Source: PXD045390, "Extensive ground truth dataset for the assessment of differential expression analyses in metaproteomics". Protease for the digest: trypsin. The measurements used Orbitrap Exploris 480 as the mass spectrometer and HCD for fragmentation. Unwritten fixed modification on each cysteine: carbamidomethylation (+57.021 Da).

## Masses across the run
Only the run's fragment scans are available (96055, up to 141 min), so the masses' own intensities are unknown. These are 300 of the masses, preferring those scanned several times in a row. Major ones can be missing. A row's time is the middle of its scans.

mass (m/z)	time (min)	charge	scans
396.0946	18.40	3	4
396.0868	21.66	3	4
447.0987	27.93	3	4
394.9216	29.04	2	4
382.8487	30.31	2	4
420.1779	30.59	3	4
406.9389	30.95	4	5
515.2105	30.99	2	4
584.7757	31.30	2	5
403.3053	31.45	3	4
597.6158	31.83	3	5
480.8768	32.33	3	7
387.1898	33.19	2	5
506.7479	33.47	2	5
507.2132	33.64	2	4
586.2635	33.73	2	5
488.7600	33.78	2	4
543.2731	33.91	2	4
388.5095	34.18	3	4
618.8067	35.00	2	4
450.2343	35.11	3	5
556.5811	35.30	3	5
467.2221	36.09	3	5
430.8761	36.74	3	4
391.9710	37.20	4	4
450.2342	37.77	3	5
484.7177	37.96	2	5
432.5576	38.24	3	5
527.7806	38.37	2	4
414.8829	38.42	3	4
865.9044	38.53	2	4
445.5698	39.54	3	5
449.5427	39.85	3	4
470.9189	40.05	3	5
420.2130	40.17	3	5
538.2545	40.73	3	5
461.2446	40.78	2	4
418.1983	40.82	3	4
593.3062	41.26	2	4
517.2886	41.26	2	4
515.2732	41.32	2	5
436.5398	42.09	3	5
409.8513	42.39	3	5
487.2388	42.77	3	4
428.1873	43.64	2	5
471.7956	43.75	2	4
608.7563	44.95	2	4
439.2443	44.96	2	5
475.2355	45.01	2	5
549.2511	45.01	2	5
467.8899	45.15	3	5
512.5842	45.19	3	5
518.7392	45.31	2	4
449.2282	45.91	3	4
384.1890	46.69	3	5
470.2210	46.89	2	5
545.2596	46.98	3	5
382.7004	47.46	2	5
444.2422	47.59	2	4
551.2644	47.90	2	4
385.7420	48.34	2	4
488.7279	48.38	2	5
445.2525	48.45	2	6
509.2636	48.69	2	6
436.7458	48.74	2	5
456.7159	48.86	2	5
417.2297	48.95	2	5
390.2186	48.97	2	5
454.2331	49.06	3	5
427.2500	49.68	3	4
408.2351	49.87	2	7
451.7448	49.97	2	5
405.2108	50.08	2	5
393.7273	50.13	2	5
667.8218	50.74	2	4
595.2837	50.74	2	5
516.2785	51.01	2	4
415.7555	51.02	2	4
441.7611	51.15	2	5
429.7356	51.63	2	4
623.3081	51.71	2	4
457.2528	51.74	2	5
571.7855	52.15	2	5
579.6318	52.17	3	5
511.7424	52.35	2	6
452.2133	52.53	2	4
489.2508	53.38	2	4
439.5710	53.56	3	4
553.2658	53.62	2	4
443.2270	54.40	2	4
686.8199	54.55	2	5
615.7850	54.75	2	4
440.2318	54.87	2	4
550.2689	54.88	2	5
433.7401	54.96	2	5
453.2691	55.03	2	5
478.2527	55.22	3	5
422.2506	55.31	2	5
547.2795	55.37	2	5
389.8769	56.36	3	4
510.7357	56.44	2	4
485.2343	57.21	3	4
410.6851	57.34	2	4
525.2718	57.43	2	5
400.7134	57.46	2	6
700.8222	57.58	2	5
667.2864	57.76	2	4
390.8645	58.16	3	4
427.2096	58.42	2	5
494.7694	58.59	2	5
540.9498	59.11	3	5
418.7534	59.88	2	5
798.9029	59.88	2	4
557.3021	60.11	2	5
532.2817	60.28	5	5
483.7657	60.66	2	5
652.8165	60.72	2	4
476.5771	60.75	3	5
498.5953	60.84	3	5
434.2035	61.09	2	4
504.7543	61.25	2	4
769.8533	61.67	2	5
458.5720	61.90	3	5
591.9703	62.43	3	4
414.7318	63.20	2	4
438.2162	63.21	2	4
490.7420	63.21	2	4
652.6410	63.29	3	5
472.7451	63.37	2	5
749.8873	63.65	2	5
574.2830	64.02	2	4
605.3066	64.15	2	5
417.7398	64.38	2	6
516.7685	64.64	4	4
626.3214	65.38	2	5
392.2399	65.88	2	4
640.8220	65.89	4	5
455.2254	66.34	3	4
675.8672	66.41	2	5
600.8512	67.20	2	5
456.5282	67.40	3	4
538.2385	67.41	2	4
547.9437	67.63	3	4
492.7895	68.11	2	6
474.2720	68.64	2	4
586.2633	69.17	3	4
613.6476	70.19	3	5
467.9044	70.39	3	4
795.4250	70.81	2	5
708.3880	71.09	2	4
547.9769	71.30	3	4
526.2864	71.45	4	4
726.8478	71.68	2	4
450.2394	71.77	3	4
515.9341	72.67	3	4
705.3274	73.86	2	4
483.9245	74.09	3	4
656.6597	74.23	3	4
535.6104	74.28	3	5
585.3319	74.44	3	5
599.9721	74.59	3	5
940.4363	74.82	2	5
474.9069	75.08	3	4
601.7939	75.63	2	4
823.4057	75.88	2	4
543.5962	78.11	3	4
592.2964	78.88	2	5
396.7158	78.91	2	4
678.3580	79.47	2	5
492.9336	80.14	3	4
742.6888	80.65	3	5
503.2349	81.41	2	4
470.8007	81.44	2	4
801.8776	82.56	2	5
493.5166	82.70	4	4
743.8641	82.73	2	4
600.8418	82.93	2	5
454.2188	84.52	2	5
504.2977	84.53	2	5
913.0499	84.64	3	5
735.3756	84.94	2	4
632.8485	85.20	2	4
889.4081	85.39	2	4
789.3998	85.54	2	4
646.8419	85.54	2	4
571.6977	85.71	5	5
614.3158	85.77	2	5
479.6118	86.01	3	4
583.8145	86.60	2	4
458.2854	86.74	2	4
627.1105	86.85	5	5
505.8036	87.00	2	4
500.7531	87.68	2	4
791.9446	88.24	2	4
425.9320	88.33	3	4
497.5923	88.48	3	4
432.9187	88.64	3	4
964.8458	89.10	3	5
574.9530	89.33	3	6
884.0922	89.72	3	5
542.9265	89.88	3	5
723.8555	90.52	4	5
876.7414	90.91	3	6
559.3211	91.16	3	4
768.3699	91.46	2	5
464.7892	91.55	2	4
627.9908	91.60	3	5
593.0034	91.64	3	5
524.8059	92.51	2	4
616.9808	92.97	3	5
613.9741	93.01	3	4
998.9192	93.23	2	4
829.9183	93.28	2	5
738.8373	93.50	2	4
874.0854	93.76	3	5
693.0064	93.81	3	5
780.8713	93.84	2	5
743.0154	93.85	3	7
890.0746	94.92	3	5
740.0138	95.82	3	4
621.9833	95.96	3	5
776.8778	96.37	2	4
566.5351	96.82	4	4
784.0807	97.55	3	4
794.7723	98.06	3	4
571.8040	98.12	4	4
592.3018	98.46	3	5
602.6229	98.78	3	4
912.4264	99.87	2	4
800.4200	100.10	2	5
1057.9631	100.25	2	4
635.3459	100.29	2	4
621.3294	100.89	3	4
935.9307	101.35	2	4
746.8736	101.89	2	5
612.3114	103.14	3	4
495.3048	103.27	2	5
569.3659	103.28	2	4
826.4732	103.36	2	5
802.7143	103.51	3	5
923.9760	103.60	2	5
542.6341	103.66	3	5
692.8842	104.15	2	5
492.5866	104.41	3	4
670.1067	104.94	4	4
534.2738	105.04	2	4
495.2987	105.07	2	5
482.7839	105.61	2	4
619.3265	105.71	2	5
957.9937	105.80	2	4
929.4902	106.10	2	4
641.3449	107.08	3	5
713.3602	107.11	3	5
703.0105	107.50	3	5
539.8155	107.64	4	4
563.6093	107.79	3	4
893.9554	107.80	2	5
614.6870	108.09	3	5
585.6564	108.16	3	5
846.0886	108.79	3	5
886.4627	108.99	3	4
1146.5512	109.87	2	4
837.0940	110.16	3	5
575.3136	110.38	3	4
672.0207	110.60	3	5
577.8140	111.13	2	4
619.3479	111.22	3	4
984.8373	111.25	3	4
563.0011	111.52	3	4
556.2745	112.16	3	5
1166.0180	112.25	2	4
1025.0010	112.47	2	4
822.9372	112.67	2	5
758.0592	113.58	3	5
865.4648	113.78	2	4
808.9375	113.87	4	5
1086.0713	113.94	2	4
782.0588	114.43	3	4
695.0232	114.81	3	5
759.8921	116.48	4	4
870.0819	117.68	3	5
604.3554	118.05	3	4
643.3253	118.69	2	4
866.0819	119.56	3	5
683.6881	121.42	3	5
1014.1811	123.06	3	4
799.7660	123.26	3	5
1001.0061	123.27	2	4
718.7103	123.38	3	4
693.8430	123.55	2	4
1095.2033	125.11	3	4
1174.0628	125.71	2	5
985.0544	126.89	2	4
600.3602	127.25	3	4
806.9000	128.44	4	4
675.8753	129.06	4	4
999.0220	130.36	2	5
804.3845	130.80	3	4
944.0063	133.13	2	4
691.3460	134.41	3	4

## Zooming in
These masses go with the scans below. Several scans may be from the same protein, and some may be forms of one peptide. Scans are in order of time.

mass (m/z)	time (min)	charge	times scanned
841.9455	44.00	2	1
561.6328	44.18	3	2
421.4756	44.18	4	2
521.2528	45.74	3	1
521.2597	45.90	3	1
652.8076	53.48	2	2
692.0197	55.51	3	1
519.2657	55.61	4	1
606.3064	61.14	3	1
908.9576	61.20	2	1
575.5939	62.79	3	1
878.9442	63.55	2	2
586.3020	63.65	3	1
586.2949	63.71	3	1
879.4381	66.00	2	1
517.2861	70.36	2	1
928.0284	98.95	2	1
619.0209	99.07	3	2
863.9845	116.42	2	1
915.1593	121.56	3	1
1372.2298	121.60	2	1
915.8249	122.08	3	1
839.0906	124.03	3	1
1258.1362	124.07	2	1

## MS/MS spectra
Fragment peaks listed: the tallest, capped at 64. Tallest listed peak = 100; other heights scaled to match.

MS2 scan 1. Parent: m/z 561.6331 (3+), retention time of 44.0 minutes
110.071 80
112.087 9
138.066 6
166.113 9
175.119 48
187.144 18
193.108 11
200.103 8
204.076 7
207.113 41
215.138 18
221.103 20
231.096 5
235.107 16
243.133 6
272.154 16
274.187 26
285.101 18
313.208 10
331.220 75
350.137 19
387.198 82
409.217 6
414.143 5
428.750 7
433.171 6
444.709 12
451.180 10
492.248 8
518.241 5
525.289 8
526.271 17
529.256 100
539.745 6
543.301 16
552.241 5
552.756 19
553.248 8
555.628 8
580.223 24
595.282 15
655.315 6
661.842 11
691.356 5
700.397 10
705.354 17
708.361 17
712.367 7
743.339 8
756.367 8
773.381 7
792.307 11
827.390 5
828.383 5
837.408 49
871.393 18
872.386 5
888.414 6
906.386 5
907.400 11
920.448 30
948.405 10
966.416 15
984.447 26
Proposed peptide: EITPDRDRPVTEVR 90%
From: Parvulin-like PPIase (ppiD, Q1MGE3, Rhizobium johnstonii)
Fragment assignments: 175.119 y1 +R, 274.187 y2 +V, 700.397 y6, 428.750 y7++ +R, 243.133 b2 +EI, 712.367 b6, 827.390 b7 +D, 492.248 b8++ +R, 705.354 b12++, 661.842 y11-NH3++, 215.138 a2, 555.628 p-H2O+++, 112.087 imm. R-NH3
Probable second peptide in the scan: HM[+15.9949]EIGESFR (2+, m/z 561.26): 285.101 b2, 409.217 y3, 414.143 b3, 595.282 y5, 708.361 y6, 837.408 y7, 984.447 y8

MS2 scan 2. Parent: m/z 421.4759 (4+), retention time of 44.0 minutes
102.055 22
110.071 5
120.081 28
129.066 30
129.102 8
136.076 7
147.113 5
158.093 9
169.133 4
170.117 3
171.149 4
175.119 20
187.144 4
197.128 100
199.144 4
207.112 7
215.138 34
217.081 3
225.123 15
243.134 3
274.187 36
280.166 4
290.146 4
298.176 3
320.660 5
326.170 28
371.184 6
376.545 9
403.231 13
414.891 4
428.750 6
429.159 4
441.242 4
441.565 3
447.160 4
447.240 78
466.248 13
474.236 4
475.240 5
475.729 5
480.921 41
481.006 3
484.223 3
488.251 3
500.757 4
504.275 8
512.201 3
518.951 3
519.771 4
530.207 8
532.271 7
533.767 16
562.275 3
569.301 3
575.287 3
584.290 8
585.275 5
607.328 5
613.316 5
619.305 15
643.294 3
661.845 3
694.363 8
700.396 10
The same neutral mass as scan 1, in a different charge state and at about the same time. Recurring here: that scan's b2, y1, y2, y6 and y7++.
Proposed peptide: EITPDRDRPVTEVR 99%
From: Parvulin-like PPIase (ppiD, Q1MGE3, Rhizobium johnstonii)
Fragment assignments: 175.119 y1 +R, 274.187 y2 +V, 403.231 y3 +E, 504.275 y4 +T, 700.396 y6 +PV, 428.750 y7++ +R, 376.545 y9+++ +RD, 414.891 y10+++ +D, 447.240 y11+++ +P, 480.921 y12+++ +T, 243.134 b2 +EI, 441.242 b4 +TP, 158.093 y1-NH3, 613.316 y10-NH3++, 661.845 y11-NH3++, 225.123 b2-H2O, 326.170 b3-H2O, 694.363 b6-H2O, 532.271 b9-NH3++, 102.055 a1, 215.138 a2, 169.133 PV-CO internal, 197.128 PV internal, 280.166 PVT-H2O internal, 298.176 PVT internal

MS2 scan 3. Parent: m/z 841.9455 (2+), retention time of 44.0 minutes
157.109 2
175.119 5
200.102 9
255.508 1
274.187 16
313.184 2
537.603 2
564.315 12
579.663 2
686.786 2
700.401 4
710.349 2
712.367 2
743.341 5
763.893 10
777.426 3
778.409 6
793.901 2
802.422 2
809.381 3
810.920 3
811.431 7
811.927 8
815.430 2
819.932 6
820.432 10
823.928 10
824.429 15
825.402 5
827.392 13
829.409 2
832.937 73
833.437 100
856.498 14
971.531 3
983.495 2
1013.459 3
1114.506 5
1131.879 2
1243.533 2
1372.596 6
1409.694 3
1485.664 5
The same neutral mass as scan 1, at another charge and at about the same time. Recurring here: that scan's b6, b7, y1, y2 and y6.
Proposed peptide: EITPDRDRPVTEVR 99%
From: Parvulin-like PPIase (ppiD, Q1MGE3, Rhizobium johnstonii)
Fragment assignments: 175.119 y1 +R, 274.187 y2 +V, 700.401 y6, 856.498 y7 +R, 971.531 y8 +D, 564.315 y9++ +R, 777.426 y13++, 712.367 b6, 827.392 b7 +D, 983.495 b8 +R, 1409.694 b12, 157.109 y1-H2O, 809.381 b7-H2O, 832.937 p-H2O++, 833.437 p-NH3++

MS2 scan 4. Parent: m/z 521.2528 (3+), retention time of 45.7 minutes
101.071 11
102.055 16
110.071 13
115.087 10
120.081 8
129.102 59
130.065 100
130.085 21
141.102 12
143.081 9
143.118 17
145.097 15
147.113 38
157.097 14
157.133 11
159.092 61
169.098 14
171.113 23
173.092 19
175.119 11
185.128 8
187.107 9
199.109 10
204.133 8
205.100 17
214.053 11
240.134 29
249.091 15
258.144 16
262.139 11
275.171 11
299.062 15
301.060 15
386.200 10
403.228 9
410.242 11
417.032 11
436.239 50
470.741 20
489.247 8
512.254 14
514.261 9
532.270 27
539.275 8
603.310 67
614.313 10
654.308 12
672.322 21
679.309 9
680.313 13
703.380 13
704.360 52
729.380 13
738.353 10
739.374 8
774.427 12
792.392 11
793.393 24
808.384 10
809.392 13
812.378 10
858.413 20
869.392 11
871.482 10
Proposed peptide: EKAVEDWTAEQQK 99%
From: Parvulin-like PPIase (ppiD, Q1MGE3, Rhizobium johnstonii)
Fragment assignments: 147.113 y1 +K, 275.171 y2 +Q, 403.228 y3 +Q, 532.270 y4 +E, 603.310 y5 +A, 704.360 y6 +T, 258.144 b2 +EK, 672.322 b6, 858.413 b7 +W, 129.102 y1-H2O, 130.085 y1-NH3, 386.200 y3-NH3, 514.261 y4-H2O, 240.134 b2-H2O, 410.242 b4-H2O, 539.275 b5-H2O, 654.308 b6-H2O, 102.055 a1, 101.071 imm. Q, 159.092 imm. W

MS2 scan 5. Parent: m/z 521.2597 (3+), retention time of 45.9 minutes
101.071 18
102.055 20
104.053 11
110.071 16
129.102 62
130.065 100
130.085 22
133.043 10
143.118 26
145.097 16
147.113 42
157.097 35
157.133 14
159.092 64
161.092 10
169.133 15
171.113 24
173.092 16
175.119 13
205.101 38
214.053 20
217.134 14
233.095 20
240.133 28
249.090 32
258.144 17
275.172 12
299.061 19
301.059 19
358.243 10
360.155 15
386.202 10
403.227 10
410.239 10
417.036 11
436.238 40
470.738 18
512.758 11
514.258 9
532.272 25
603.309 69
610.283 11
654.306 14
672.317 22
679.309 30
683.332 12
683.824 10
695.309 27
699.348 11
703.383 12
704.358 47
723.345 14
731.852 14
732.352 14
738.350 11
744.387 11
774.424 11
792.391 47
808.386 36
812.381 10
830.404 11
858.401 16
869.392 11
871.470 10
Same precursor as scan 4 and at about the same time. The peaks in common include scan 4's b6, b7, y1, y2, y3, y4, y5 and y6.
Proposed peptide: EKAVEDWTAEQQK 90%
From: Parvulin-like PPIase (ppiD, Q1MGE3, Rhizobium johnstonii)
Fragment assignments: 147.113 y1 +K, 275.172 y2 +Q, 403.227 y3 +Q, 532.272 y4 +E, 603.309 y5 +A, 704.358 y6 +T, 258.144 b2 +EK, 672.317 b6, 858.401 b7 +W, 129.102 y1-H2O, 130.085 y1-NH3, 386.202 y3-NH3, 514.258 y4-H2O, 240.133 b2-H2O, 410.239 b4-H2O, 654.306 b6-H2O, 102.055 a1, 830.404 a7, 101.071 imm. Q, 159.092 imm. W

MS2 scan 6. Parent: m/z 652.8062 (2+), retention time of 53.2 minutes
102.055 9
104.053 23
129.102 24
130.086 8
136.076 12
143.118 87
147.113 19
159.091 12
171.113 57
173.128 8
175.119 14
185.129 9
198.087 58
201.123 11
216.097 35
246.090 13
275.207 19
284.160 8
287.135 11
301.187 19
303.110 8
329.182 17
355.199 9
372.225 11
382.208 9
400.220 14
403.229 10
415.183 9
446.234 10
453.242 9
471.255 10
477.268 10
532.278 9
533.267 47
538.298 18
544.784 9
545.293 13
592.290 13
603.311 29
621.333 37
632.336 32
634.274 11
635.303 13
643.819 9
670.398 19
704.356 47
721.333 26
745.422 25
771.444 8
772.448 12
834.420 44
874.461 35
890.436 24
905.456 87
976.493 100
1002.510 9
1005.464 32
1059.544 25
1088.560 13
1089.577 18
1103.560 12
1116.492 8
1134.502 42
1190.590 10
Relative to scan 4, the neutral mass is about 257.14 Da lighter. Shared peaks include scan 4's y1, y3, y5 and y6. Shifted by that mass: that scan's b6 to 415.183 (b4 here).
Proposed peptide: AVEDWTAEQQK 99%
From: Parvulin-like PPIase (ppiD, Q1MGE3, Rhizobium johnstonii)
Fragment assignments: 147.113 y1 +K, 403.229 y3 +QQ, 603.311 y5 +AE, 704.356 y6 +T, 890.436 y7 +W, 1005.464 y8 +D, 1134.502 y9 +E, 171.113 b2 +AV, 415.183 b4 +ED, 129.102 y1-H2O, 130.086 y1-NH3, 1116.492 y9-H2O, 143.118 a2, 102.055 imm. E, 159.091 imm. W

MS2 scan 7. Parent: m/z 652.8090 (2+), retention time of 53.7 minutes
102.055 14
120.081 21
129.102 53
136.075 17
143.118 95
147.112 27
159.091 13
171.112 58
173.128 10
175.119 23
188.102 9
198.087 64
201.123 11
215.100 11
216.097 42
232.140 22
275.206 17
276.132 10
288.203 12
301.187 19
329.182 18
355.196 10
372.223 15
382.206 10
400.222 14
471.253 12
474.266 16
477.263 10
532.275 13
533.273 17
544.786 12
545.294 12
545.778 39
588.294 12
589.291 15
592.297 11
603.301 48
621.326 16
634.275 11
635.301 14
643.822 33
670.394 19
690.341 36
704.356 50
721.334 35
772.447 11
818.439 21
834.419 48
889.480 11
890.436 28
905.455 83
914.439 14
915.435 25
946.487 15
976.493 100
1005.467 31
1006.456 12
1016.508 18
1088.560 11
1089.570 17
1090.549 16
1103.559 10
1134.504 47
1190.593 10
Same precursor as scan 6 and at about the same time. Shared peaks include scan 6's b2, y1, y6, y7, y8 and y9.
Proposed peptide: AVEDWTAEQQK 99%
From: Parvulin-like PPIase (ppiD, Q1MGE3, Rhizobium johnstonii)
Fragment assignments: 147.112 y1 +K, 532.275 y4 +EQQ, 704.356 y6 +TA, 890.436 y7 +W, 1005.467 y8 +D, 1134.504 y9 +E, 171.112 b2 +AV, 129.102 y1-H2O, 143.118 a2, 102.055 imm. E, 159.091 imm. W

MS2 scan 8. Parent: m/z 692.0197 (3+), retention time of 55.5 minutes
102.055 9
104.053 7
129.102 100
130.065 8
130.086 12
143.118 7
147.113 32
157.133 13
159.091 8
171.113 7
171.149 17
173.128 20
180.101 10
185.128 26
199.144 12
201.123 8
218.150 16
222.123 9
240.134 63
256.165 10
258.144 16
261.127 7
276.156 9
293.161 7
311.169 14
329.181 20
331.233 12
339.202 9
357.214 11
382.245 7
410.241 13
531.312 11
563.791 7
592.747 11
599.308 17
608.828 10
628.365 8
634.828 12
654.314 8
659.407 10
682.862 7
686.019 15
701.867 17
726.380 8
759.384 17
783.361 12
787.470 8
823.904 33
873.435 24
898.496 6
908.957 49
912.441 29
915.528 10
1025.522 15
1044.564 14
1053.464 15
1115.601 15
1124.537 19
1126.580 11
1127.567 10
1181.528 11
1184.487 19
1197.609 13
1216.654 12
Relative to scan 5, the neutral mass is about 512.28 Da heavier. Recurring here: that scan's b2 and y1. Shifted by that mass: scan 5's y2 to 787.470 (y7 here), y4 to 1044.564 (y9 here), y5 to 1115.601 (y10 here), y6 to 1216.654 (y11 here).
Proposed peptide: EKAVEDWTAEQQKAELAK 99%
From: Parvulin-like PPIase (ppiD, Q1MGE3, Rhizobium johnstonii)
Fragment assignments: 147.113 y1 +K, 218.150 y2 +A, 331.233 y3 +L, 531.312 y5 +AE, 659.407 y6 +K, 787.470 y7 +Q, 915.528 y8 +Q, 1044.564 y9 +E, 1115.601 y10 +A, 1216.654 y11 +T, 608.828 y11++, 701.867 y12++ +W, 759.384 y13++ +D, 823.904 y14++ +E, 873.435 y15++ +V, 908.957 y16++ +A, 258.144 b2 +EK, 329.181 b3 +A, 129.102 y1-H2O, 130.086 y1-NH3, 201.123 y2-NH3, 898.496 y8-NH3, 240.134 b2-H2O, 311.169 b3-H2O, 410.241 b4-H2O, 654.314 b6-H2O, 102.055 a1, 686.019 p-H2O+++, 143.118 AV-CO internal, 171.113 AV internal, 159.091 imm. W
Probable second peptide in the scan: IAATLGEHALEEK (2+, m/z 691.37): 185.128 b2, 256.165 b3, 276.156 y2, 357.214 b4, 726.380 y6, 912.441 y8, 1025.522 y9, 1197.609 y11

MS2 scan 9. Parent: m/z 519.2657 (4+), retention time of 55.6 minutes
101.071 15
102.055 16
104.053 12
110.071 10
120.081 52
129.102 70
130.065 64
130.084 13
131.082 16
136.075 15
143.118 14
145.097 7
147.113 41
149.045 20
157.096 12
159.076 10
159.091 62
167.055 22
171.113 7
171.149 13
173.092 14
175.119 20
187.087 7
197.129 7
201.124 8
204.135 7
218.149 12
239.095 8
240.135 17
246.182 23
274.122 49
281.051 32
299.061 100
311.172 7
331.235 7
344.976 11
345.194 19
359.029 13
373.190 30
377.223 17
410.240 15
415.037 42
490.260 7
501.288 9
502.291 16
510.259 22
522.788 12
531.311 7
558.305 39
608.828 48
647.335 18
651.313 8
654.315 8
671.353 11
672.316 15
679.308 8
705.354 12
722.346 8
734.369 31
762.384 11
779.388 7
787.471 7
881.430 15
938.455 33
The same neutral mass as scan 8, at another charge and at about the same time. The peaks in common include that scan's y1, y2, y3, y5, y7 and y11++.
Proposed peptide: EKAVEDWTAEQQKAELAK 99%
From: Parvulin-like PPIase (ppiD, Q1MGE3, Rhizobium johnstonii)
Fragment assignments: 147.113 y1 +K, 218.149 y2 +A, 331.235 y3 +L, 531.311 y5 +AE, 787.471 y7 +QK, 522.788 y9++ +EQ, 558.305 y10++ +A, 608.828 y11++ +T, 672.316 b6, 129.102 y1-H2O, 130.084 y1-NH3, 201.124 y2-NH3, 240.135 b2-H2O, 311.172 b3-H2O, 410.240 b4-H2O, 654.315 b6-H2O, 102.055 a1, 101.071 imm. Q, 159.091 imm. W

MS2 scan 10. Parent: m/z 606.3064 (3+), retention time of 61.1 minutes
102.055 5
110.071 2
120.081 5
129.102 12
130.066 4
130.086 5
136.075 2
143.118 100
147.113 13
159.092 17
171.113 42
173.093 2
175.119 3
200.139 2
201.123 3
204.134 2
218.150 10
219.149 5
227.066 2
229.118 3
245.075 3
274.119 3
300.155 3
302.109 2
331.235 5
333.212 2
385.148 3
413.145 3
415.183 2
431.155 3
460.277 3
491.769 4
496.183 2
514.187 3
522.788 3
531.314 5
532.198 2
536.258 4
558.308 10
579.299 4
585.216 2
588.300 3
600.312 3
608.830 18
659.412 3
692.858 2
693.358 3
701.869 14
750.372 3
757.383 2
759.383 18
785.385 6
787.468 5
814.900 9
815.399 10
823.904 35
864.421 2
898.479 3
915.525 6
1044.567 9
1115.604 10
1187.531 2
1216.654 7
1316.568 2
Relative to scan 9, the neutral mass is about 257.14 Da lighter. Shared peaks include that scan's y1, y2, y3, y5, y7, y9++, y10++ and y11++. Shifted by that mass: scan 9's b6 to 415.183 (b4 here).
Proposed peptide: AVEDWTAEQQKAELAK 99%
From: Parvulin-like PPIase (ppiD, Q1MGE3, Rhizobium johnstonii)
Fragment assignments: 147.113 y1 +K, 218.150 y2 +A, 331.235 y3 +L, 460.277 y4 +E, 531.314 y5 +A, 659.412 y6 +K, 787.468 y7 +Q, 915.525 y8 +Q, 1044.567 y9 +E, 522.788 y9++, 1115.604 y10 +A, 558.308 y10++, 1216.654 y11 +T, 608.830 y11++, 701.869 y12++ +W, 759.383 y13++ +D, 823.904 y14++ +E, 171.113 b2 +AV, 300.155 b3 +E, 415.183 b4 +D, 129.102 y1-H2O, 130.086 y1-NH3, 200.139 y2-H2O, 201.123 y2-NH3, 692.858 y12-H2O++, 693.358 y12-NH3++, 750.372 y13-H2O++, 814.900 y14-H2O++, 143.118 a2, 173.093 TA internal, 227.066 ED-H2O internal, 229.118 VE internal, 245.075 ED internal, 413.145 EDW-H2O internal, 431.155 EDW internal, 102.055 imm. E, 159.092 imm. W, 815.399 y14-H2O++ M+1

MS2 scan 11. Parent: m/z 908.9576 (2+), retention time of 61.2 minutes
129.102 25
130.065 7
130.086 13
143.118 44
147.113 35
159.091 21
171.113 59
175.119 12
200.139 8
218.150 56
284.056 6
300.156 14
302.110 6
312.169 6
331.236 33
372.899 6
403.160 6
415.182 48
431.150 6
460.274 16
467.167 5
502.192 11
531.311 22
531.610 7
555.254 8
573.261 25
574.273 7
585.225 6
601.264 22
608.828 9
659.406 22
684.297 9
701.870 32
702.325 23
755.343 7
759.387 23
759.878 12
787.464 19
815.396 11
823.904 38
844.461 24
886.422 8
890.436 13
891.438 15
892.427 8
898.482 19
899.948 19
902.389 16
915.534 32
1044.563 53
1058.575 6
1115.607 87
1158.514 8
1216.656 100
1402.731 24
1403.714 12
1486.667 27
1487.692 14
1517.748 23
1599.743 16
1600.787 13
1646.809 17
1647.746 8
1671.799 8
The same neutral mass as scan 10, in a different charge state and at about the same time. The peaks in common include scan 10's y8, y9, y10, y11, y11++, y12++, y13++ and y14++.
Proposed peptide: AVEDWTAEQQKAELAK 99%
From: Parvulin-like PPIase (ppiD, Q1MGE3, Rhizobium johnstonii)
Fragment assignments: 147.113 y1 +K, 218.150 y2 +A, 331.236 y3 +L, 460.274 y4 +E, 531.311 y5 +A, 659.406 y6 +K, 787.464 y7 +Q, 915.534 y8 +Q, 1044.563 y9 +E, 1115.607 y10 +A, 1216.656 y11 +T, 608.828 y11++, 1402.731 y12 +W, 701.870 y12++, 1517.748 y13 +D, 759.387 y13++, 1646.809 y14 +E, 823.904 y14++, 171.113 b2 +AV, 300.156 b3 +E, 415.182 b4 +D, 601.264 b5 +W, 902.389 b8 +TAE, 1158.514 b10 +QQ, 1486.667 b13 +KAE, 1599.743 b14 +L, 129.102 y1-H2O, 130.086 y1-NH3, 200.139 y2-H2O, 898.482 y8-NH3, 815.396 y14-NH3++, 684.297 b6-H2O, 755.343 b7-H2O, 143.118 a2, 899.948 p-H2O++, 403.160 DWT internal, 159.091 imm. W

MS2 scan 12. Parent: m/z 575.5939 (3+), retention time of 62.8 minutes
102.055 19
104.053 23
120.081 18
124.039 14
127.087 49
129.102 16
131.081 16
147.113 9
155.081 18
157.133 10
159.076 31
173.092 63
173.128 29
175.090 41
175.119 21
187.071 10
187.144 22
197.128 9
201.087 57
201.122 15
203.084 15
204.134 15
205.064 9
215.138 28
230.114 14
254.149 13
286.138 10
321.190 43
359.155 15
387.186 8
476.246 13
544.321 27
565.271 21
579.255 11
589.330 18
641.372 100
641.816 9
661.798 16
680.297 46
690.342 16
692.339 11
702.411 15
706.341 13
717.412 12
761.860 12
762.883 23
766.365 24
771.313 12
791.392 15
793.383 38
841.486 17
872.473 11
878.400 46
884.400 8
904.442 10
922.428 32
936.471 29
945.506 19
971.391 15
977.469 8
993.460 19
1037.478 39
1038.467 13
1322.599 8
Proposed peptide: AMTVDAVDMTGADKDGK 90%
From: Parvulin-like PPIase (ppiD, Q1MGE3, Rhizobium johnstonii)
Fragment assignments: 147.113 y1 +K, 204.134 y2 +G, 690.342 y7, 791.392 y8 +T, 922.428 y9 +M, 1322.599 y13, 661.798 y13++, 761.860 y15++ +TV, 203.084 b2 +AM, 129.102 y1-H2O, 175.090 a2, 104.053 imm. M
Probable second peptide in the scan: SAAEIDGFADR (2+, m/z 576.27): 159.076 b2, 175.119 y1, 230.114 b3, 359.155 b4, 565.271 y5, 680.297 y6, 793.383 y7, 993.460 y9

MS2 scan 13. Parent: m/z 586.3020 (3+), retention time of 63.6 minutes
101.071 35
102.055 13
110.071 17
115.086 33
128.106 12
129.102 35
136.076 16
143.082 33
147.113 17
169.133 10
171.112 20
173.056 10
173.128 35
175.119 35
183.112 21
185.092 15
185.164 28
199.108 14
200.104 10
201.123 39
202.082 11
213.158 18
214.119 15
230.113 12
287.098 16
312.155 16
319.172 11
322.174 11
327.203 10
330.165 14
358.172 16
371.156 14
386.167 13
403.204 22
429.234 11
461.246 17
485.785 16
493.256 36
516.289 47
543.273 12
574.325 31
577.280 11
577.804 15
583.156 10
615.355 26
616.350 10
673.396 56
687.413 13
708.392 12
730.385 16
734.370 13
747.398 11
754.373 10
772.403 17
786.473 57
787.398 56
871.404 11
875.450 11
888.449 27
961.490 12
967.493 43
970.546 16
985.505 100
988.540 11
Proposed peptide: VTEVNTQPTGDVLNNR 99%
From: Parvulin-like PPIase (ppiD, Q1MGE3, Rhizobium johnstonii)
Fragment assignments: 175.119 y1 +R, 403.204 y3 +NN, 516.289 y4 +L, 615.355 y5 +V, 730.385 y6 +D, 787.398 y7 +G, 888.449 y8 +T, 985.505 y9 +P, 493.256 y9++, 201.123 b2 +VT, 330.165 b3 +E, 429.234 b4 +V, 543.273 b5 +N, 967.493 y9-H2O, 183.112 b2-H2O, 312.155 b3-H2O, 754.373 b7-H2O, 173.128 a2, 171.112 PT-CO internal, 173.056 GD internal, 185.164 VL-CO internal, 199.108 PT internal, 213.158 VL internal, 214.119 VN internal, 230.113 TQ internal, 327.203 VLN internal, 371.156 PTGD internal, 101.071 imm. Q, 102.055 imm. E

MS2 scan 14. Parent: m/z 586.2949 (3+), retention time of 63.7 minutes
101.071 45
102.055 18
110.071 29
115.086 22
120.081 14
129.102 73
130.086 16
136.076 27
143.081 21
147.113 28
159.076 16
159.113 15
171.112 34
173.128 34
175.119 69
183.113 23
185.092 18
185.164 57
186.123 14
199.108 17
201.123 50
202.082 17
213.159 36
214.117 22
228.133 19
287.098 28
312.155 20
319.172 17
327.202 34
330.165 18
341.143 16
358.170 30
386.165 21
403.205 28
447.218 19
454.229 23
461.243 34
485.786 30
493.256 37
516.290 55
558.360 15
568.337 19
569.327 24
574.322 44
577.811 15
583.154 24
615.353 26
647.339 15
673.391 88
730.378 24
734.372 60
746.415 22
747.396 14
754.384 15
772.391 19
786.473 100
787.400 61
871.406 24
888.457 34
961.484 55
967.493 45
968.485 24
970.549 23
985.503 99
Same precursor as scan 13 and at about the same time. The peaks in common include scan 13's y3, y4, y5, y6, y7, y8, y9 and y9++.
Proposed peptide: VTEVNTQPTGDVLNNR 90%
From: Parvulin-like PPIase (ppiD, Q1MGE3, Rhizobium johnstonii)
Fragment assignments: 175.119 y1 +R, 403.205 y3 +NN, 516.290 y4 +L, 615.353 y5 +V, 730.378 y6 +D, 787.400 y7 +G, 888.457 y8 +T, 985.503 y9 +P, 493.256 y9++, 201.123 b2 +VT, 330.165 b3 +E, 772.391 b7, 967.493 y9-H2O, 968.485 y9-NH3, 183.113 b2-H2O, 312.155 b3-H2O, 754.384 b7-H2O, 173.128 a2, 327.202 VLN internal, 101.071 imm. Q, 102.055 imm. E

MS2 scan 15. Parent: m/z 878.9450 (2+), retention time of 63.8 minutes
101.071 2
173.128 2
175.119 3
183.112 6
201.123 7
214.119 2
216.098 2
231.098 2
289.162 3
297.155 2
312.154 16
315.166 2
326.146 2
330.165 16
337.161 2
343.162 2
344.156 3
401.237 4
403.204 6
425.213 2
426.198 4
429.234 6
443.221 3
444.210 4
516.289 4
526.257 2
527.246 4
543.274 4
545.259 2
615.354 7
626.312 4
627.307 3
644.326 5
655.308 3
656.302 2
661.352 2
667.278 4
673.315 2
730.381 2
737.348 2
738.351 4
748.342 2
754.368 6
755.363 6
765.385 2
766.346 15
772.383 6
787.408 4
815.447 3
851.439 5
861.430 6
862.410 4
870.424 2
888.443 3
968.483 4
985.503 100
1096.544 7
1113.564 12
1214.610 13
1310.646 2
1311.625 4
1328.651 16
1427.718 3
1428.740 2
Same neutral mass as scan 13, at another charge and at about the same time. The peaks in common include that scan's y1, y3, y4, y5, y6, y7, y8 and y9.
Proposed peptide: VTEVNTQPTGDVLNNR 99%
From: Parvulin-like PPIase (ppiD, Q1MGE3, Rhizobium johnstonii)
Fragment assignments: 175.119 y1 +R, 289.162 y2 +N, 403.204 y3 +N, 516.289 y4 +L, 615.354 y5 +V, 730.381 y6 +D, 787.408 y7 +G, 888.443 y8 +T, 985.503 y9 +P, 1113.564 y10 +Q, 1214.610 y11 +T, 1328.651 y12 +N, 1427.718 y13 +V, 201.123 b2 +VT, 330.165 b3 +E, 429.234 b4 +V, 543.274 b5 +N, 644.326 b6 +T, 772.383 b7 +Q, 968.483 y9-NH3, 1096.544 y10-NH3, 1310.646 y12-H2O, 1311.625 y12-NH3, 183.112 b2-H2O, 312.154 b3-H2O, 526.257 b5-NH3, 626.312 b6-H2O, 627.307 b6-NH3, 754.368 b7-H2O, 755.363 b7-NH3, 173.128 a2, 401.237 a4, 870.424 p-NH3++, 214.119 VN internal, 216.098 NT internal, 231.098 TE internal, 297.155 VNT-H2O internal, 315.166 VNT internal, 326.146 NTQ-H2O internal, 343.162 EVN internal, 344.156 NTQ internal, 443.221 VNTQ internal, 444.210 TEVN internal, 101.071 imm. Q

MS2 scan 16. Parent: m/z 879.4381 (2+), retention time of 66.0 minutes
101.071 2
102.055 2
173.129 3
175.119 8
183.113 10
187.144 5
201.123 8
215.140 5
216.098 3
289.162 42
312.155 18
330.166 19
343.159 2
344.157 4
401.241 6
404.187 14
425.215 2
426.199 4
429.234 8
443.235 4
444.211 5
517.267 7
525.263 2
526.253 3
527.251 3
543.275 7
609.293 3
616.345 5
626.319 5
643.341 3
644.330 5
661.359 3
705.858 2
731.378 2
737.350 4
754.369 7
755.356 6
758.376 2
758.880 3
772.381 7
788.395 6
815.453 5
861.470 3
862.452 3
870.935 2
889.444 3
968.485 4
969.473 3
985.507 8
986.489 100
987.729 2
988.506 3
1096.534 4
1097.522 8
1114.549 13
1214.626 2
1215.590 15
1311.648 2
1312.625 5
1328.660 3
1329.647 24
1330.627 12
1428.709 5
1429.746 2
Compared with scan 13, this peptide measures about 0.98 Da heavier. The peaks in common include that scan's b2, b3, b4, b5 and y1. Moved by the same mass: that scan's y3 to 404.187, y4 to 517.267, y5 to 616.345, y6 to 731.378, y8 to 889.444.
Proposed peptide: VTEVNTQPTGDVLN[+0.9840]NR 98%
From: Parvulin-like PPIase (ppiD, Q1MGE3, Rhizobium johnstonii)
Fragment assignments: 175.119 y1 +R, 289.162 y2 +N, 404.187 y3 +N[+0.9840], 517.267 y4 +L, 616.345 y5 +V, 731.378 y6 +D, 788.395 y7 +G, 889.444 y8 +T, 986.489 y9 +P, 1114.549 y10 +Q, 1215.590 y11 +T, 1329.647 y12 +N, 1428.709 y13 +V, 201.123 b2 +VT, 330.166 b3 +E, 429.234 b4 +V, 543.275 b5 +N, 644.330 b6 +T, 772.381 b7 +Q, 968.485 y9-H2O, 969.473 y9-NH3, 1096.534 y10-H2O, 1097.522 y10-NH3, 1311.648 y12-H2O, 1312.625 y12-NH3, 705.858 y13-H2O++, 183.113 b2-H2O, 312.155 b3-H2O, 525.263 b5-H2O, 526.253 b5-NH3, 626.319 b6-H2O, 754.369 b7-H2O, 755.356 b7-NH3, 173.129 a2, 401.241 a4, 870.935 p-NH3++, 216.098 NT internal, 343.159 EVN internal, 344.157 NTQ internal, 444.211 TEVN internal, 101.071 imm. Q, 102.055 imm. E

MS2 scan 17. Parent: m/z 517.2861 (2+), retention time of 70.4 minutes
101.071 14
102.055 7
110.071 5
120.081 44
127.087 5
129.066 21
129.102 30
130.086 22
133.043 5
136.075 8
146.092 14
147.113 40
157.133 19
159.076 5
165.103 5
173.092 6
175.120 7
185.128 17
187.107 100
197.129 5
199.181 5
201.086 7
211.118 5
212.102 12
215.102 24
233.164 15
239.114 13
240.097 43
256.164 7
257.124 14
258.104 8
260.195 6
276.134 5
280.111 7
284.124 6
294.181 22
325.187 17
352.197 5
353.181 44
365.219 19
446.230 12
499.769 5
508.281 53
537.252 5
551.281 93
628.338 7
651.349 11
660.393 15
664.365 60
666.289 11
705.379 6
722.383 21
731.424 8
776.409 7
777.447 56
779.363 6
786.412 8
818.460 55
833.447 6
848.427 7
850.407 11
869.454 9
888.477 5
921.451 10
Proposed peptide: QQLLGEAFK 99%
From: Parvulin-like PPIase (ppiD, Q1MGE3, Rhizobium johnstonii)
Fragment assignments: 147.113 y1 +K, 294.181 y2 +F, 365.219 y3 +A, 551.281 y5 +GE, 664.365 y6 +L, 777.447 y7 +L, 257.124 b2 +QQ, 129.102 y1-H2O, 130.086 y1-NH3, 888.477 y8-NH3, 239.114 b2-H2O, 240.097 b2-NH3, 352.197 b3-H2O, 353.181 b3-NH3, 651.349 b6-H2O, 722.383 b7-H2O, 869.454 b8-H2O, 101.071 a1, 508.281 p-H2O++, 173.092 EA-CO internal, 201.086 EA internal, 102.055 imm. E, 120.081 imm. F

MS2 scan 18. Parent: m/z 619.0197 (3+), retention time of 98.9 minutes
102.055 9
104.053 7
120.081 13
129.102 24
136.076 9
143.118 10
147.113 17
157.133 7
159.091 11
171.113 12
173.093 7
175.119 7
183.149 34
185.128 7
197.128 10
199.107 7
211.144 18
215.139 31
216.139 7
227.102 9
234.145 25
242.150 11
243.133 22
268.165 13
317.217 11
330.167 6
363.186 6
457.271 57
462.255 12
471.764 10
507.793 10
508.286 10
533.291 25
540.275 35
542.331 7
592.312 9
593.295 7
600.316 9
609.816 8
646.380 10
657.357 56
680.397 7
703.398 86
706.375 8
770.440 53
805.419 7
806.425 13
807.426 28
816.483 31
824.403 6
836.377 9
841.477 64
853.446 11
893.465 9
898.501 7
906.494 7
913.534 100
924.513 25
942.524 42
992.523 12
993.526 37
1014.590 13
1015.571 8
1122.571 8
Proposed peptide: KGTALADIATPLGIAVESK 99%
From: Parvulin-like PPIase (ppiD, Q1MGE3, Rhizobium johnstonii)
Fragment assignments: 147.113 y1 +K, 234.145 y2 +S, 363.186 y3 +E, 462.255 y4 +V, 533.291 y5 +A, 646.380 y6 +I, 703.398 y7 +G, 816.483 y8 +L, 913.534 y9 +P, 457.271 y9++, 1014.590 y10 +T, 507.793 y10++, 542.331 b6, 657.357 b7 +D, 770.440 b8 +I, 841.477 b9 +A, 942.524 b10 +T, 471.764 b10++, 129.102 y1-H2O, 173.093 y3-H2O++, 924.513 b10-H2O, 143.118 LG-CO internal, 157.133 AL-CO internal, 171.113 LG internal, 183.149 PL-CO internal, 185.128 AL internal, 199.107 TP internal, 211.144 PL internal, 242.150 GIA internal, 268.165 PLG internal, 102.055 imm. E

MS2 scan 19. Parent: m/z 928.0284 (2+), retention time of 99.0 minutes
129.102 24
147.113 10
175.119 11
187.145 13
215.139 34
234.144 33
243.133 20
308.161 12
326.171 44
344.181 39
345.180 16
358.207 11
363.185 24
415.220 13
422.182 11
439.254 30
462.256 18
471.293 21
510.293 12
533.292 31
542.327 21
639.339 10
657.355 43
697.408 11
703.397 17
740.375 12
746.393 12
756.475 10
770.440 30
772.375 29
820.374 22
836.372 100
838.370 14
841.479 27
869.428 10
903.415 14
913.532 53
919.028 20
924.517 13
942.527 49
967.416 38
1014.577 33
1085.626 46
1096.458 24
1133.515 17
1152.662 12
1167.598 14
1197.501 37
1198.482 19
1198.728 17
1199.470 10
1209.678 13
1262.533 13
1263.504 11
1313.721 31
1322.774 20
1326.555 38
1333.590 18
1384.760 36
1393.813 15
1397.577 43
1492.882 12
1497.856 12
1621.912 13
The same neutral mass as scan 18, at another charge and at about the same time. Shared peaks include scan 18's y1, y2, y3, y4, y5, y7, y9 and y10.
Proposed peptide: KGTALADIATPLGIAVESK 99%
From: Parvulin-like PPIase (ppiD, Q1MGE3, Rhizobium johnstonii)
Fragment assignments: 147.113 y1 +K, 234.144 y2 +S, 363.185 y3 +E, 462.256 y4 +V, 533.292 y5 +A, 703.397 y7 +GI, 913.532 y9 +PL, 1014.577 y10 +T, 1085.626 y11 +A, 1313.721 y13 +DI, 1384.760 y14 +A, 1497.856 y15 +L, 358.207 b4, 471.293 b5 +L, 542.327 b6 +A, 657.355 b7 +D, 770.440 b8 +I, 841.479 b9 +A, 942.527 b10 +T, 1152.662 b12 +PL, 1209.678 b13 +G, 1322.774 b14 +I, 1393.813 b15 +A, 697.408 b15++, 1492.882 b16 +V, 1621.912 b17 +E, 129.102 y1-H2O, 345.180 y3-H2O, 639.339 b7-H2O, 924.517 b10-H2O, 919.028 p-H2O++
Probable second peptide in the scan: EITIAETEMPGLM[+15.9949]SCR (2+, m/z 927.41): 175.119 y1, 243.133 b2, 344.181 b3, 422.182 y3, 836.372 y7, 967.416 y8, 1096.458 y9, 1197.501 y10, 1326.555 y11, 1397.577 y12

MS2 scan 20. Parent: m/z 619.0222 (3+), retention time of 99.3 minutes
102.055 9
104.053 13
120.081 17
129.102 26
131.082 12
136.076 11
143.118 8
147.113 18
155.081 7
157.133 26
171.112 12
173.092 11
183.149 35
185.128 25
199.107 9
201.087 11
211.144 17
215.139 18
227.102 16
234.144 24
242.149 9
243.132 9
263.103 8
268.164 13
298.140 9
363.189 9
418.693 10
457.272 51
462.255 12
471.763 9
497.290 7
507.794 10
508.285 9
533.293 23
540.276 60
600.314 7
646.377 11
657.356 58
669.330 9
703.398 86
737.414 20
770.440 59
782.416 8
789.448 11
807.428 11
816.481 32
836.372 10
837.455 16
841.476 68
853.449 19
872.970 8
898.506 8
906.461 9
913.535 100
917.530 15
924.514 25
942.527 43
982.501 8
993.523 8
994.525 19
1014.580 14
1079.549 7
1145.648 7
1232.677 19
The same neutral mass as scan 19, at another charge and at about the same time. Shared peaks include that scan's y1, y2, y3, y4, y5, y7, y9 and y10.
Proposed peptide: KGTALADIATPLGIAVESK 99%
From: Parvulin-like PPIase (ppiD, Q1MGE3, Rhizobium johnstonii)
Fragment assignments: 147.113 y1 +K, 234.144 y2 +S, 363.189 y3 +E, 462.255 y4 +V, 533.293 y5 +A, 646.377 y6 +I, 703.398 y7 +G, 816.481 y8 +L, 913.535 y9 +P, 457.272 y9++, 1014.580 y10 +T, 507.794 y10++, 657.356 b7, 770.440 b8 +I, 841.476 b9 +A, 942.527 b10 +T, 471.763 b10++, 129.102 y1-H2O, 173.092 y3-H2O++, 924.514 b10-H2O, 143.118 LG-CO internal, 157.133 AL-CO internal, 171.112 LG internal, 183.149 PL-CO internal, 185.128 AL internal, 199.107 TP internal, 211.144 PL internal, 242.149 GIA internal, 268.164 PLG internal, 102.055 imm. E

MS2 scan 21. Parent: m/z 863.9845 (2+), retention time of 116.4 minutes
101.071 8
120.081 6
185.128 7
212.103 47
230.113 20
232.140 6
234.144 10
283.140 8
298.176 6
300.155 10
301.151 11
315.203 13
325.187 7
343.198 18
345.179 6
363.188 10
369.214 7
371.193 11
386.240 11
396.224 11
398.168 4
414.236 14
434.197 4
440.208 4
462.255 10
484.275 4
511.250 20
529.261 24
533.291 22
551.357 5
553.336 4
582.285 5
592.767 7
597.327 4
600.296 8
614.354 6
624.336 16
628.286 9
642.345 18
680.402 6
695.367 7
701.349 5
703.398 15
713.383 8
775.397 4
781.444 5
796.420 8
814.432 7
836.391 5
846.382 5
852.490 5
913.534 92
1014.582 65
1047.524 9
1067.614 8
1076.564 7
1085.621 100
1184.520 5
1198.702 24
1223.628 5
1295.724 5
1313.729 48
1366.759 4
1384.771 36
Compared with scan 18, the neutral mass is about 128.08 Da lighter. Recurring here: scan 18's y2, y3, y4, y5, y7, y9 and y10. Moved by the same mass: scan 18's b7 to 529.261 (b6 here), b8 to 642.345 (b7 here), b9 to 713.383 (b8 here), b10 to 814.432 (b9 here).
Proposed peptide: GTALADIATPLGIAVESK 99%
From: Parvulin-like PPIase (ppiD, Q1MGE3, Rhizobium johnstonii)
Fragment assignments: 234.144 y2 +SK, 363.188 y3 +E, 462.255 y4 +V, 533.291 y5 +A, 703.398 y7 +GI, 913.534 y9 +PL, 1014.582 y10 +T, 1085.621 y11 +A, 1198.702 y12 +I, 1313.729 y13 +D, 1384.771 y14 +A, 230.113 b3 +GTA, 343.198 b4 +L, 414.236 b5 +A, 529.261 b6 +D, 642.345 b7 +I, 713.383 b8 +A, 814.432 b9 +T, 345.179 y3-H2O, 1067.614 y11-H2O, 1295.724 y13-H2O, 1366.759 y14-H2O, 212.103 b3-H2O, 325.187 b4-H2O, 396.224 b5-H2O, 511.250 b6-H2O, 624.336 b7-H2O, 695.367 b8-H2O, 796.420 b9-H2O, 315.203 a4, 386.240 a5, 614.354 a7, 185.128 AL internal, 300.155 LAD internal, 369.214 TPLG internal, 371.193 ALAD internal, 551.357 PLGIAV internal
Probable second peptide in the scan: VFQQFSTLDLISDGR (2+, m/z 863.44): 232.140 y2, 434.197 y4, 775.397 y7, 1076.564 y10, 1223.628 y11

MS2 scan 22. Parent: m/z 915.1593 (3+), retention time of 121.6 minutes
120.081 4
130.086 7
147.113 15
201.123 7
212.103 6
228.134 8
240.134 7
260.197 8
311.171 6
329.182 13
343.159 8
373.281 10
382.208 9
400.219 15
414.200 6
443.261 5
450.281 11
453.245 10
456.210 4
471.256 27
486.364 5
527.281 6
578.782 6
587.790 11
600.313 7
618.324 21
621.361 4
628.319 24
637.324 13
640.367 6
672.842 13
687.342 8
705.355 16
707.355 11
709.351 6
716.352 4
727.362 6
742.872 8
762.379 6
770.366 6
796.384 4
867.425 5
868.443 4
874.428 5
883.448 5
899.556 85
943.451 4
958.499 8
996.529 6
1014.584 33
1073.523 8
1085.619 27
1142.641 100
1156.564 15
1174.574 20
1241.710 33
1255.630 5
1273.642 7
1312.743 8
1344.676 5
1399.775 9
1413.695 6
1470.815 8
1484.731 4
Proposed peptide: AGVTAAFSGPVDTVASAVGADPSTQILLK 99%
From: Parvulin-like PPIase (ppiD, Q1MGE3, Rhizobium johnstonii)
Fragment assignments: 147.113 y1 +K, 260.197 y2 +L, 373.281 y3 +L, 486.364 y4 +I, 899.556 y8, 450.281 y8++, 1014.584 y9 +D, 1085.619 y10 +A, 1142.641 y11 +G, 1241.710 y12 +V, 621.361 y12++, 1312.743 y13 +A, 1399.775 y14 +S, 1470.815 y15 +A, 228.134 b3 +AGV, 329.182 b4 +T, 400.219 b5 +A, 471.256 b6 +A, 618.324 b7 +F, 705.355 b8 +S, 762.379 b9 +G, 958.499 b11 +PV, 1073.523 b12 +D, 1174.574 b13 +T, 1273.642 b14 +V, 1344.676 b15 +A, 130.086 y1-NH3, 311.171 b4-H2O, 382.208 b5-H2O, 453.245 b6-H2O, 600.313 b7-H2O, 687.342 b8-H2O, 1156.564 b13-H2O, 1255.630 b14-H2O, 1413.695 b16-H2O, 1484.731 b17-H2O, 443.261 a6, 201.123 VT internal, 343.159 VGAD internal, 414.200 PSTQ internal, 527.281 PSTQI internal, 640.367 PSTQIL internal, 120.081 imm. F

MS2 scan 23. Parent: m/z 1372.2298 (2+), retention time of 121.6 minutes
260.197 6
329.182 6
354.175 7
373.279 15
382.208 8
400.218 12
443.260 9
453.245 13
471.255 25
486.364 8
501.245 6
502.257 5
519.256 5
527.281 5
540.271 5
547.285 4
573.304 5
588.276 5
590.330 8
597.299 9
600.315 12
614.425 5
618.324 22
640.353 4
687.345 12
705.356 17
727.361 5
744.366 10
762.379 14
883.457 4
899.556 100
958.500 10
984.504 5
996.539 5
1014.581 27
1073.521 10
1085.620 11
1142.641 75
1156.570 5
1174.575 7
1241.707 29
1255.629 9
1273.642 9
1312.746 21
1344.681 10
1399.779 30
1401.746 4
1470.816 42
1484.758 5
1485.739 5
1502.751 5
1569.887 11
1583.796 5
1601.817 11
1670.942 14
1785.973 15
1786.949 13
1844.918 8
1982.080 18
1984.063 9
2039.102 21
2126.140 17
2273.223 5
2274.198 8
Same neutral mass as scan 22, in a different charge state and at about the same time. Shared peaks include scan 22's y8, y9, y10, y11, y12, y13, y14 and y15.
Proposed peptide: AGVTAAFSGPVDTVASAVGADPSTQILLK 99%
From: Parvulin-like PPIase (ppiD, Q1MGE3, Rhizobium johnstonii)
Fragment assignments: 260.197 y2 +LK, 373.279 y3 +L, 486.364 y4 +I, 614.425 y5 +Q, 899.556 y8 +PST, 1014.581 y9 +D, 1085.620 y10 +A, 1142.641 y11 +G, 1241.707 y12 +V, 1312.746 y13 +A, 1399.779 y14 +S, 1470.816 y15 +A, 1569.887 y16 +V, 1670.942 y17 +T, 1785.973 y18 +D, 1982.080 y20 +PV, 2039.102 y21 +G, 2126.140 y22 +S, 329.182 b4, 400.218 b5 +A, 471.255 b6 +A, 618.324 b7 +F, 705.356 b8 +S, 762.379 b9 +G, 958.500 b11 +PV, 1073.521 b12 +D, 1174.575 b13 +T, 1273.642 b14 +V, 1344.681 b15 +A, 1502.751 b17 +SA, 1601.817 b18 +V, 1844.918 b21 +GAD, 382.208 b5-H2O, 453.245 b6-H2O, 600.315 b7-H2O, 687.345 b8-H2O, 744.366 b9-H2O, 1156.570 b13-H2O, 1255.629 b14-H2O, 1583.796 b18-H2O, 443.260 a6, 590.330 a7, 527.281 PSTQI internal

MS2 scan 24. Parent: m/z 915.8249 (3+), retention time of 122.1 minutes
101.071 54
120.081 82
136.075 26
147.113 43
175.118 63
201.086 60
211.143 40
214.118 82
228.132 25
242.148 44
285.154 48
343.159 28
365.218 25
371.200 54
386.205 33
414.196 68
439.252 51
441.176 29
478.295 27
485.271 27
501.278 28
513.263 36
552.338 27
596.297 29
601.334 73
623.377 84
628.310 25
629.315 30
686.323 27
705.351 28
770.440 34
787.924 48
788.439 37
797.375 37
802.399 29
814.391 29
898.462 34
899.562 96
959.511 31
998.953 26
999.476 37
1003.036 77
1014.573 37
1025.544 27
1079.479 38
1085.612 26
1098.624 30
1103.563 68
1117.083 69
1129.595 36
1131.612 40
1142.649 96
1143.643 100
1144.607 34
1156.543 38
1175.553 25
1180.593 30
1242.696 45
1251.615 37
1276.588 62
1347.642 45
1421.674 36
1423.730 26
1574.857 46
Proposed peptide: AGVTAAFSGPVDTVASAVGADPSTQILLK as its M+2 isotope 90%
From: Parvulin-like PPIase (ppiD, Q1MGE3, Rhizobium johnstonii)
Fragment assignments: 147.113 y1 +K, 1014.573 y9, 1085.612 y10 +A, 228.132 b3 +AGV, 705.351 b8, 1156.543 b13-H2O, 101.071 a2, 120.081 imm. F
Probable second peptide in the scan: GGVAEVDISTLEPLLAHQLAEQALDR (3+, m/z 915.82): 175.118 y1, 214.118 b3, 285.154 b4, 414.196 b5, 513.263 b6, 802.399 y7, 1180.593 y10, 1574.857 y14

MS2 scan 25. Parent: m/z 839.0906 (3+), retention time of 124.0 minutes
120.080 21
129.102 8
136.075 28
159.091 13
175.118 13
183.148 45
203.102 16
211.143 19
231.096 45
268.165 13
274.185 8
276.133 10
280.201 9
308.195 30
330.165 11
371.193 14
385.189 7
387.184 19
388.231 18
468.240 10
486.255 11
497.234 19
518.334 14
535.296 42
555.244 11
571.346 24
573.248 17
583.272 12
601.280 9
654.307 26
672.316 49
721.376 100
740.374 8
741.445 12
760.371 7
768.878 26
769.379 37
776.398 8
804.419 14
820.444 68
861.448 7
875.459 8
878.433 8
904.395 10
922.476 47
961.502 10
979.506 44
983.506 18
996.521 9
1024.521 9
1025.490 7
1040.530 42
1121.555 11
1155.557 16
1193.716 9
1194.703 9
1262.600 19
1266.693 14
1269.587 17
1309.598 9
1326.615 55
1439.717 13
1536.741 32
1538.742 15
Proposed peptide: TEVGVDAPPLPIGNDGYVWFNVR 99%
From: Parvulin-like PPIase (ppiD, Q1MGE3, Rhizobium johnstonii)
Fragment assignments: 175.118 y1 +R, 274.185 y2 +V, 388.231 y3 +N, 535.296 y4 +F, 721.376 y5 +W, 820.444 y6 +V, 983.506 y7 +Y, 1040.530 y8 +G, 1155.557 y9 +D, 1269.587 y10 +N, 1326.615 y11 +G, 1439.717 y12 +I, 1536.741 y13 +P, 768.878 y13++, 922.476 y16++ +PPL, 231.096 b2 +TE, 330.165 b3 +V, 387.184 b4 +G, 486.255 b5 +V, 601.280 b6 +D, 672.316 b7 +A, 769.379 b8 +P, 979.506 b10 +PL, 1309.598 y11-NH3, 760.371 y13-NH3++, 468.240 b5-H2O, 583.272 b6-H2O, 654.307 b7-H2O, 961.502 b10-H2O, 203.102 a2, 183.148 PL-CO internal, 211.143 PL internal, 268.165 PIG internal, 308.195 PPL internal, 371.193 VGVD internal, 497.234 PIGND internal, 518.334 PPLPI internal, 120.080 imm. F, 136.075 imm. Y, 159.091 imm. W
Probable second peptide in the scan: SGAQATFIVFQTPEEGIGIPVDLK (3+, m/z 839.78): 571.346 y5, 741.445 y7, 875.459 b9, 1266.693 y12

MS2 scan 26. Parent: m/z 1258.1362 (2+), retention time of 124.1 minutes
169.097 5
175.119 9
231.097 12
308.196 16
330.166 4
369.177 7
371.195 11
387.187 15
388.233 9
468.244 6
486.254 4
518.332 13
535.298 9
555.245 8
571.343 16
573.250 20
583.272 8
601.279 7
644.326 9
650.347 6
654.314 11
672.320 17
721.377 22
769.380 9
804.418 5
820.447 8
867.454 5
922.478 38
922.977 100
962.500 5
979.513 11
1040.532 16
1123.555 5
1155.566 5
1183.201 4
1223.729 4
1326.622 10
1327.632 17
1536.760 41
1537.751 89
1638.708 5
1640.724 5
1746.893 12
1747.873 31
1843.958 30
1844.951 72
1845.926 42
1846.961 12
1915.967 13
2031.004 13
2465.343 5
The same neutral mass as scan 25, at another charge and at about the same time. Shared peaks include that scan's y4, y5, y6, y8, y9, y11, y13 and y16++.
Proposed peptide: TEVGVDAPPLPIGNDGYVWFNVR 99%
From: Parvulin-like PPIase (ppiD, Q1MGE3, Rhizobium johnstonii)
Fragment assignments: 175.119 y1 +R, 388.233 y3 +NV, 535.298 y4 +F, 721.377 y5 +W, 820.447 y6 +V, 1040.532 y8 +GY, 1155.566 y9 +D, 1326.622 y11 +GN, 1536.760 y13 +PI, 1746.893 y15 +PL, 1843.958 y16 +P, 922.478 y16++, 231.097 b2 +TE, 330.166 b3 +V, 387.187 b4 +G, 486.254 b5 +V, 601.279 b6 +D, 672.320 b7 +A, 769.380 b8 +P, 979.513 b10 +PL, 369.177 b4-H2O, 468.244 b5-H2O, 583.272 b6-H2O, 654.314 b7-H2O, 644.326 a7, 308.196 PPL internal, 371.195 VGVD internal, 518.332 PPLPI internal, 1327.632 y11 M+1

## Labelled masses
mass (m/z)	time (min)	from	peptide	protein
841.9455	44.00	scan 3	EITPDRDRPVTEVR	ppiD
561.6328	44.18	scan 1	EITPDRDRPVTEVR	ppiD
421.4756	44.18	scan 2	EITPDRDRPVTEVR	ppiD
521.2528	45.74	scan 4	EKAVEDWTAEQQK	ppiD
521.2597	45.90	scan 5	EKAVEDWTAEQQK	ppiD
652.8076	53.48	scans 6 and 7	AVEDWTAEQQK	ppiD
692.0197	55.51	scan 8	EKAVEDWTAEQQKAELAK	ppiD
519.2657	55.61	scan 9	EKAVEDWTAEQQKAELAK	ppiD
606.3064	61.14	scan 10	AVEDWTAEQQKAELAK	ppiD
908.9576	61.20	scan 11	AVEDWTAEQQKAELAK	ppiD
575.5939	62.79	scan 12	AMTVDAVDMTGADKDGK	ppiD
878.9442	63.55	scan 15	VTEVNTQPTGDVLNNR	ppiD
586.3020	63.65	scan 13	VTEVNTQPTGDVLNNR	ppiD
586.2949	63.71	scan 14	VTEVNTQPTGDVLNNR	ppiD
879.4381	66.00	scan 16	VTEVNTQPTGDVLN[+0.9840]NR	ppiD
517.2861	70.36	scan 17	QQLLGEAFK	ppiD
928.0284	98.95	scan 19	KGTALADIATPLGIAVESK	ppiD
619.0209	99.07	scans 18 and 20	KGTALADIATPLGIAVESK	ppiD
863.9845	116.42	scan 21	GTALADIATPLGIAVESK	ppiD
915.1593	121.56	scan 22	AGVTAAFSGPVDTVASAVGADPSTQILLK	ppiD
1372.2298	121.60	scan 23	AGVTAAFSGPVDTVASAVGADPSTQILLK	ppiD
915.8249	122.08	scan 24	AGVTAAFSGPVDTVASAVGADPSTQILLK as its M+2 isotope	ppiD
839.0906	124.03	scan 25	TEVGVDAPPLPIGNDGYVWFNVR	ppiD
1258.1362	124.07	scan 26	TEVGVDAPPLPIGNDGYVWFNVR	ppiD

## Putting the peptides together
- Scans 1, 2, 3, 4, 5, 6, 7, 8, 9, 10, 11, 12, 13, 14, 15, 16, 17, 18, 19, 20, 21, 22, 23, 24, 25 and 26: 12 peptides of Parvulin-like PPIase (ppiD, Q1MGE3, Rhizobium johnstonii). These scans cover residues 412-428, 437-500, 511-529 and 544-588 of its 630 residues.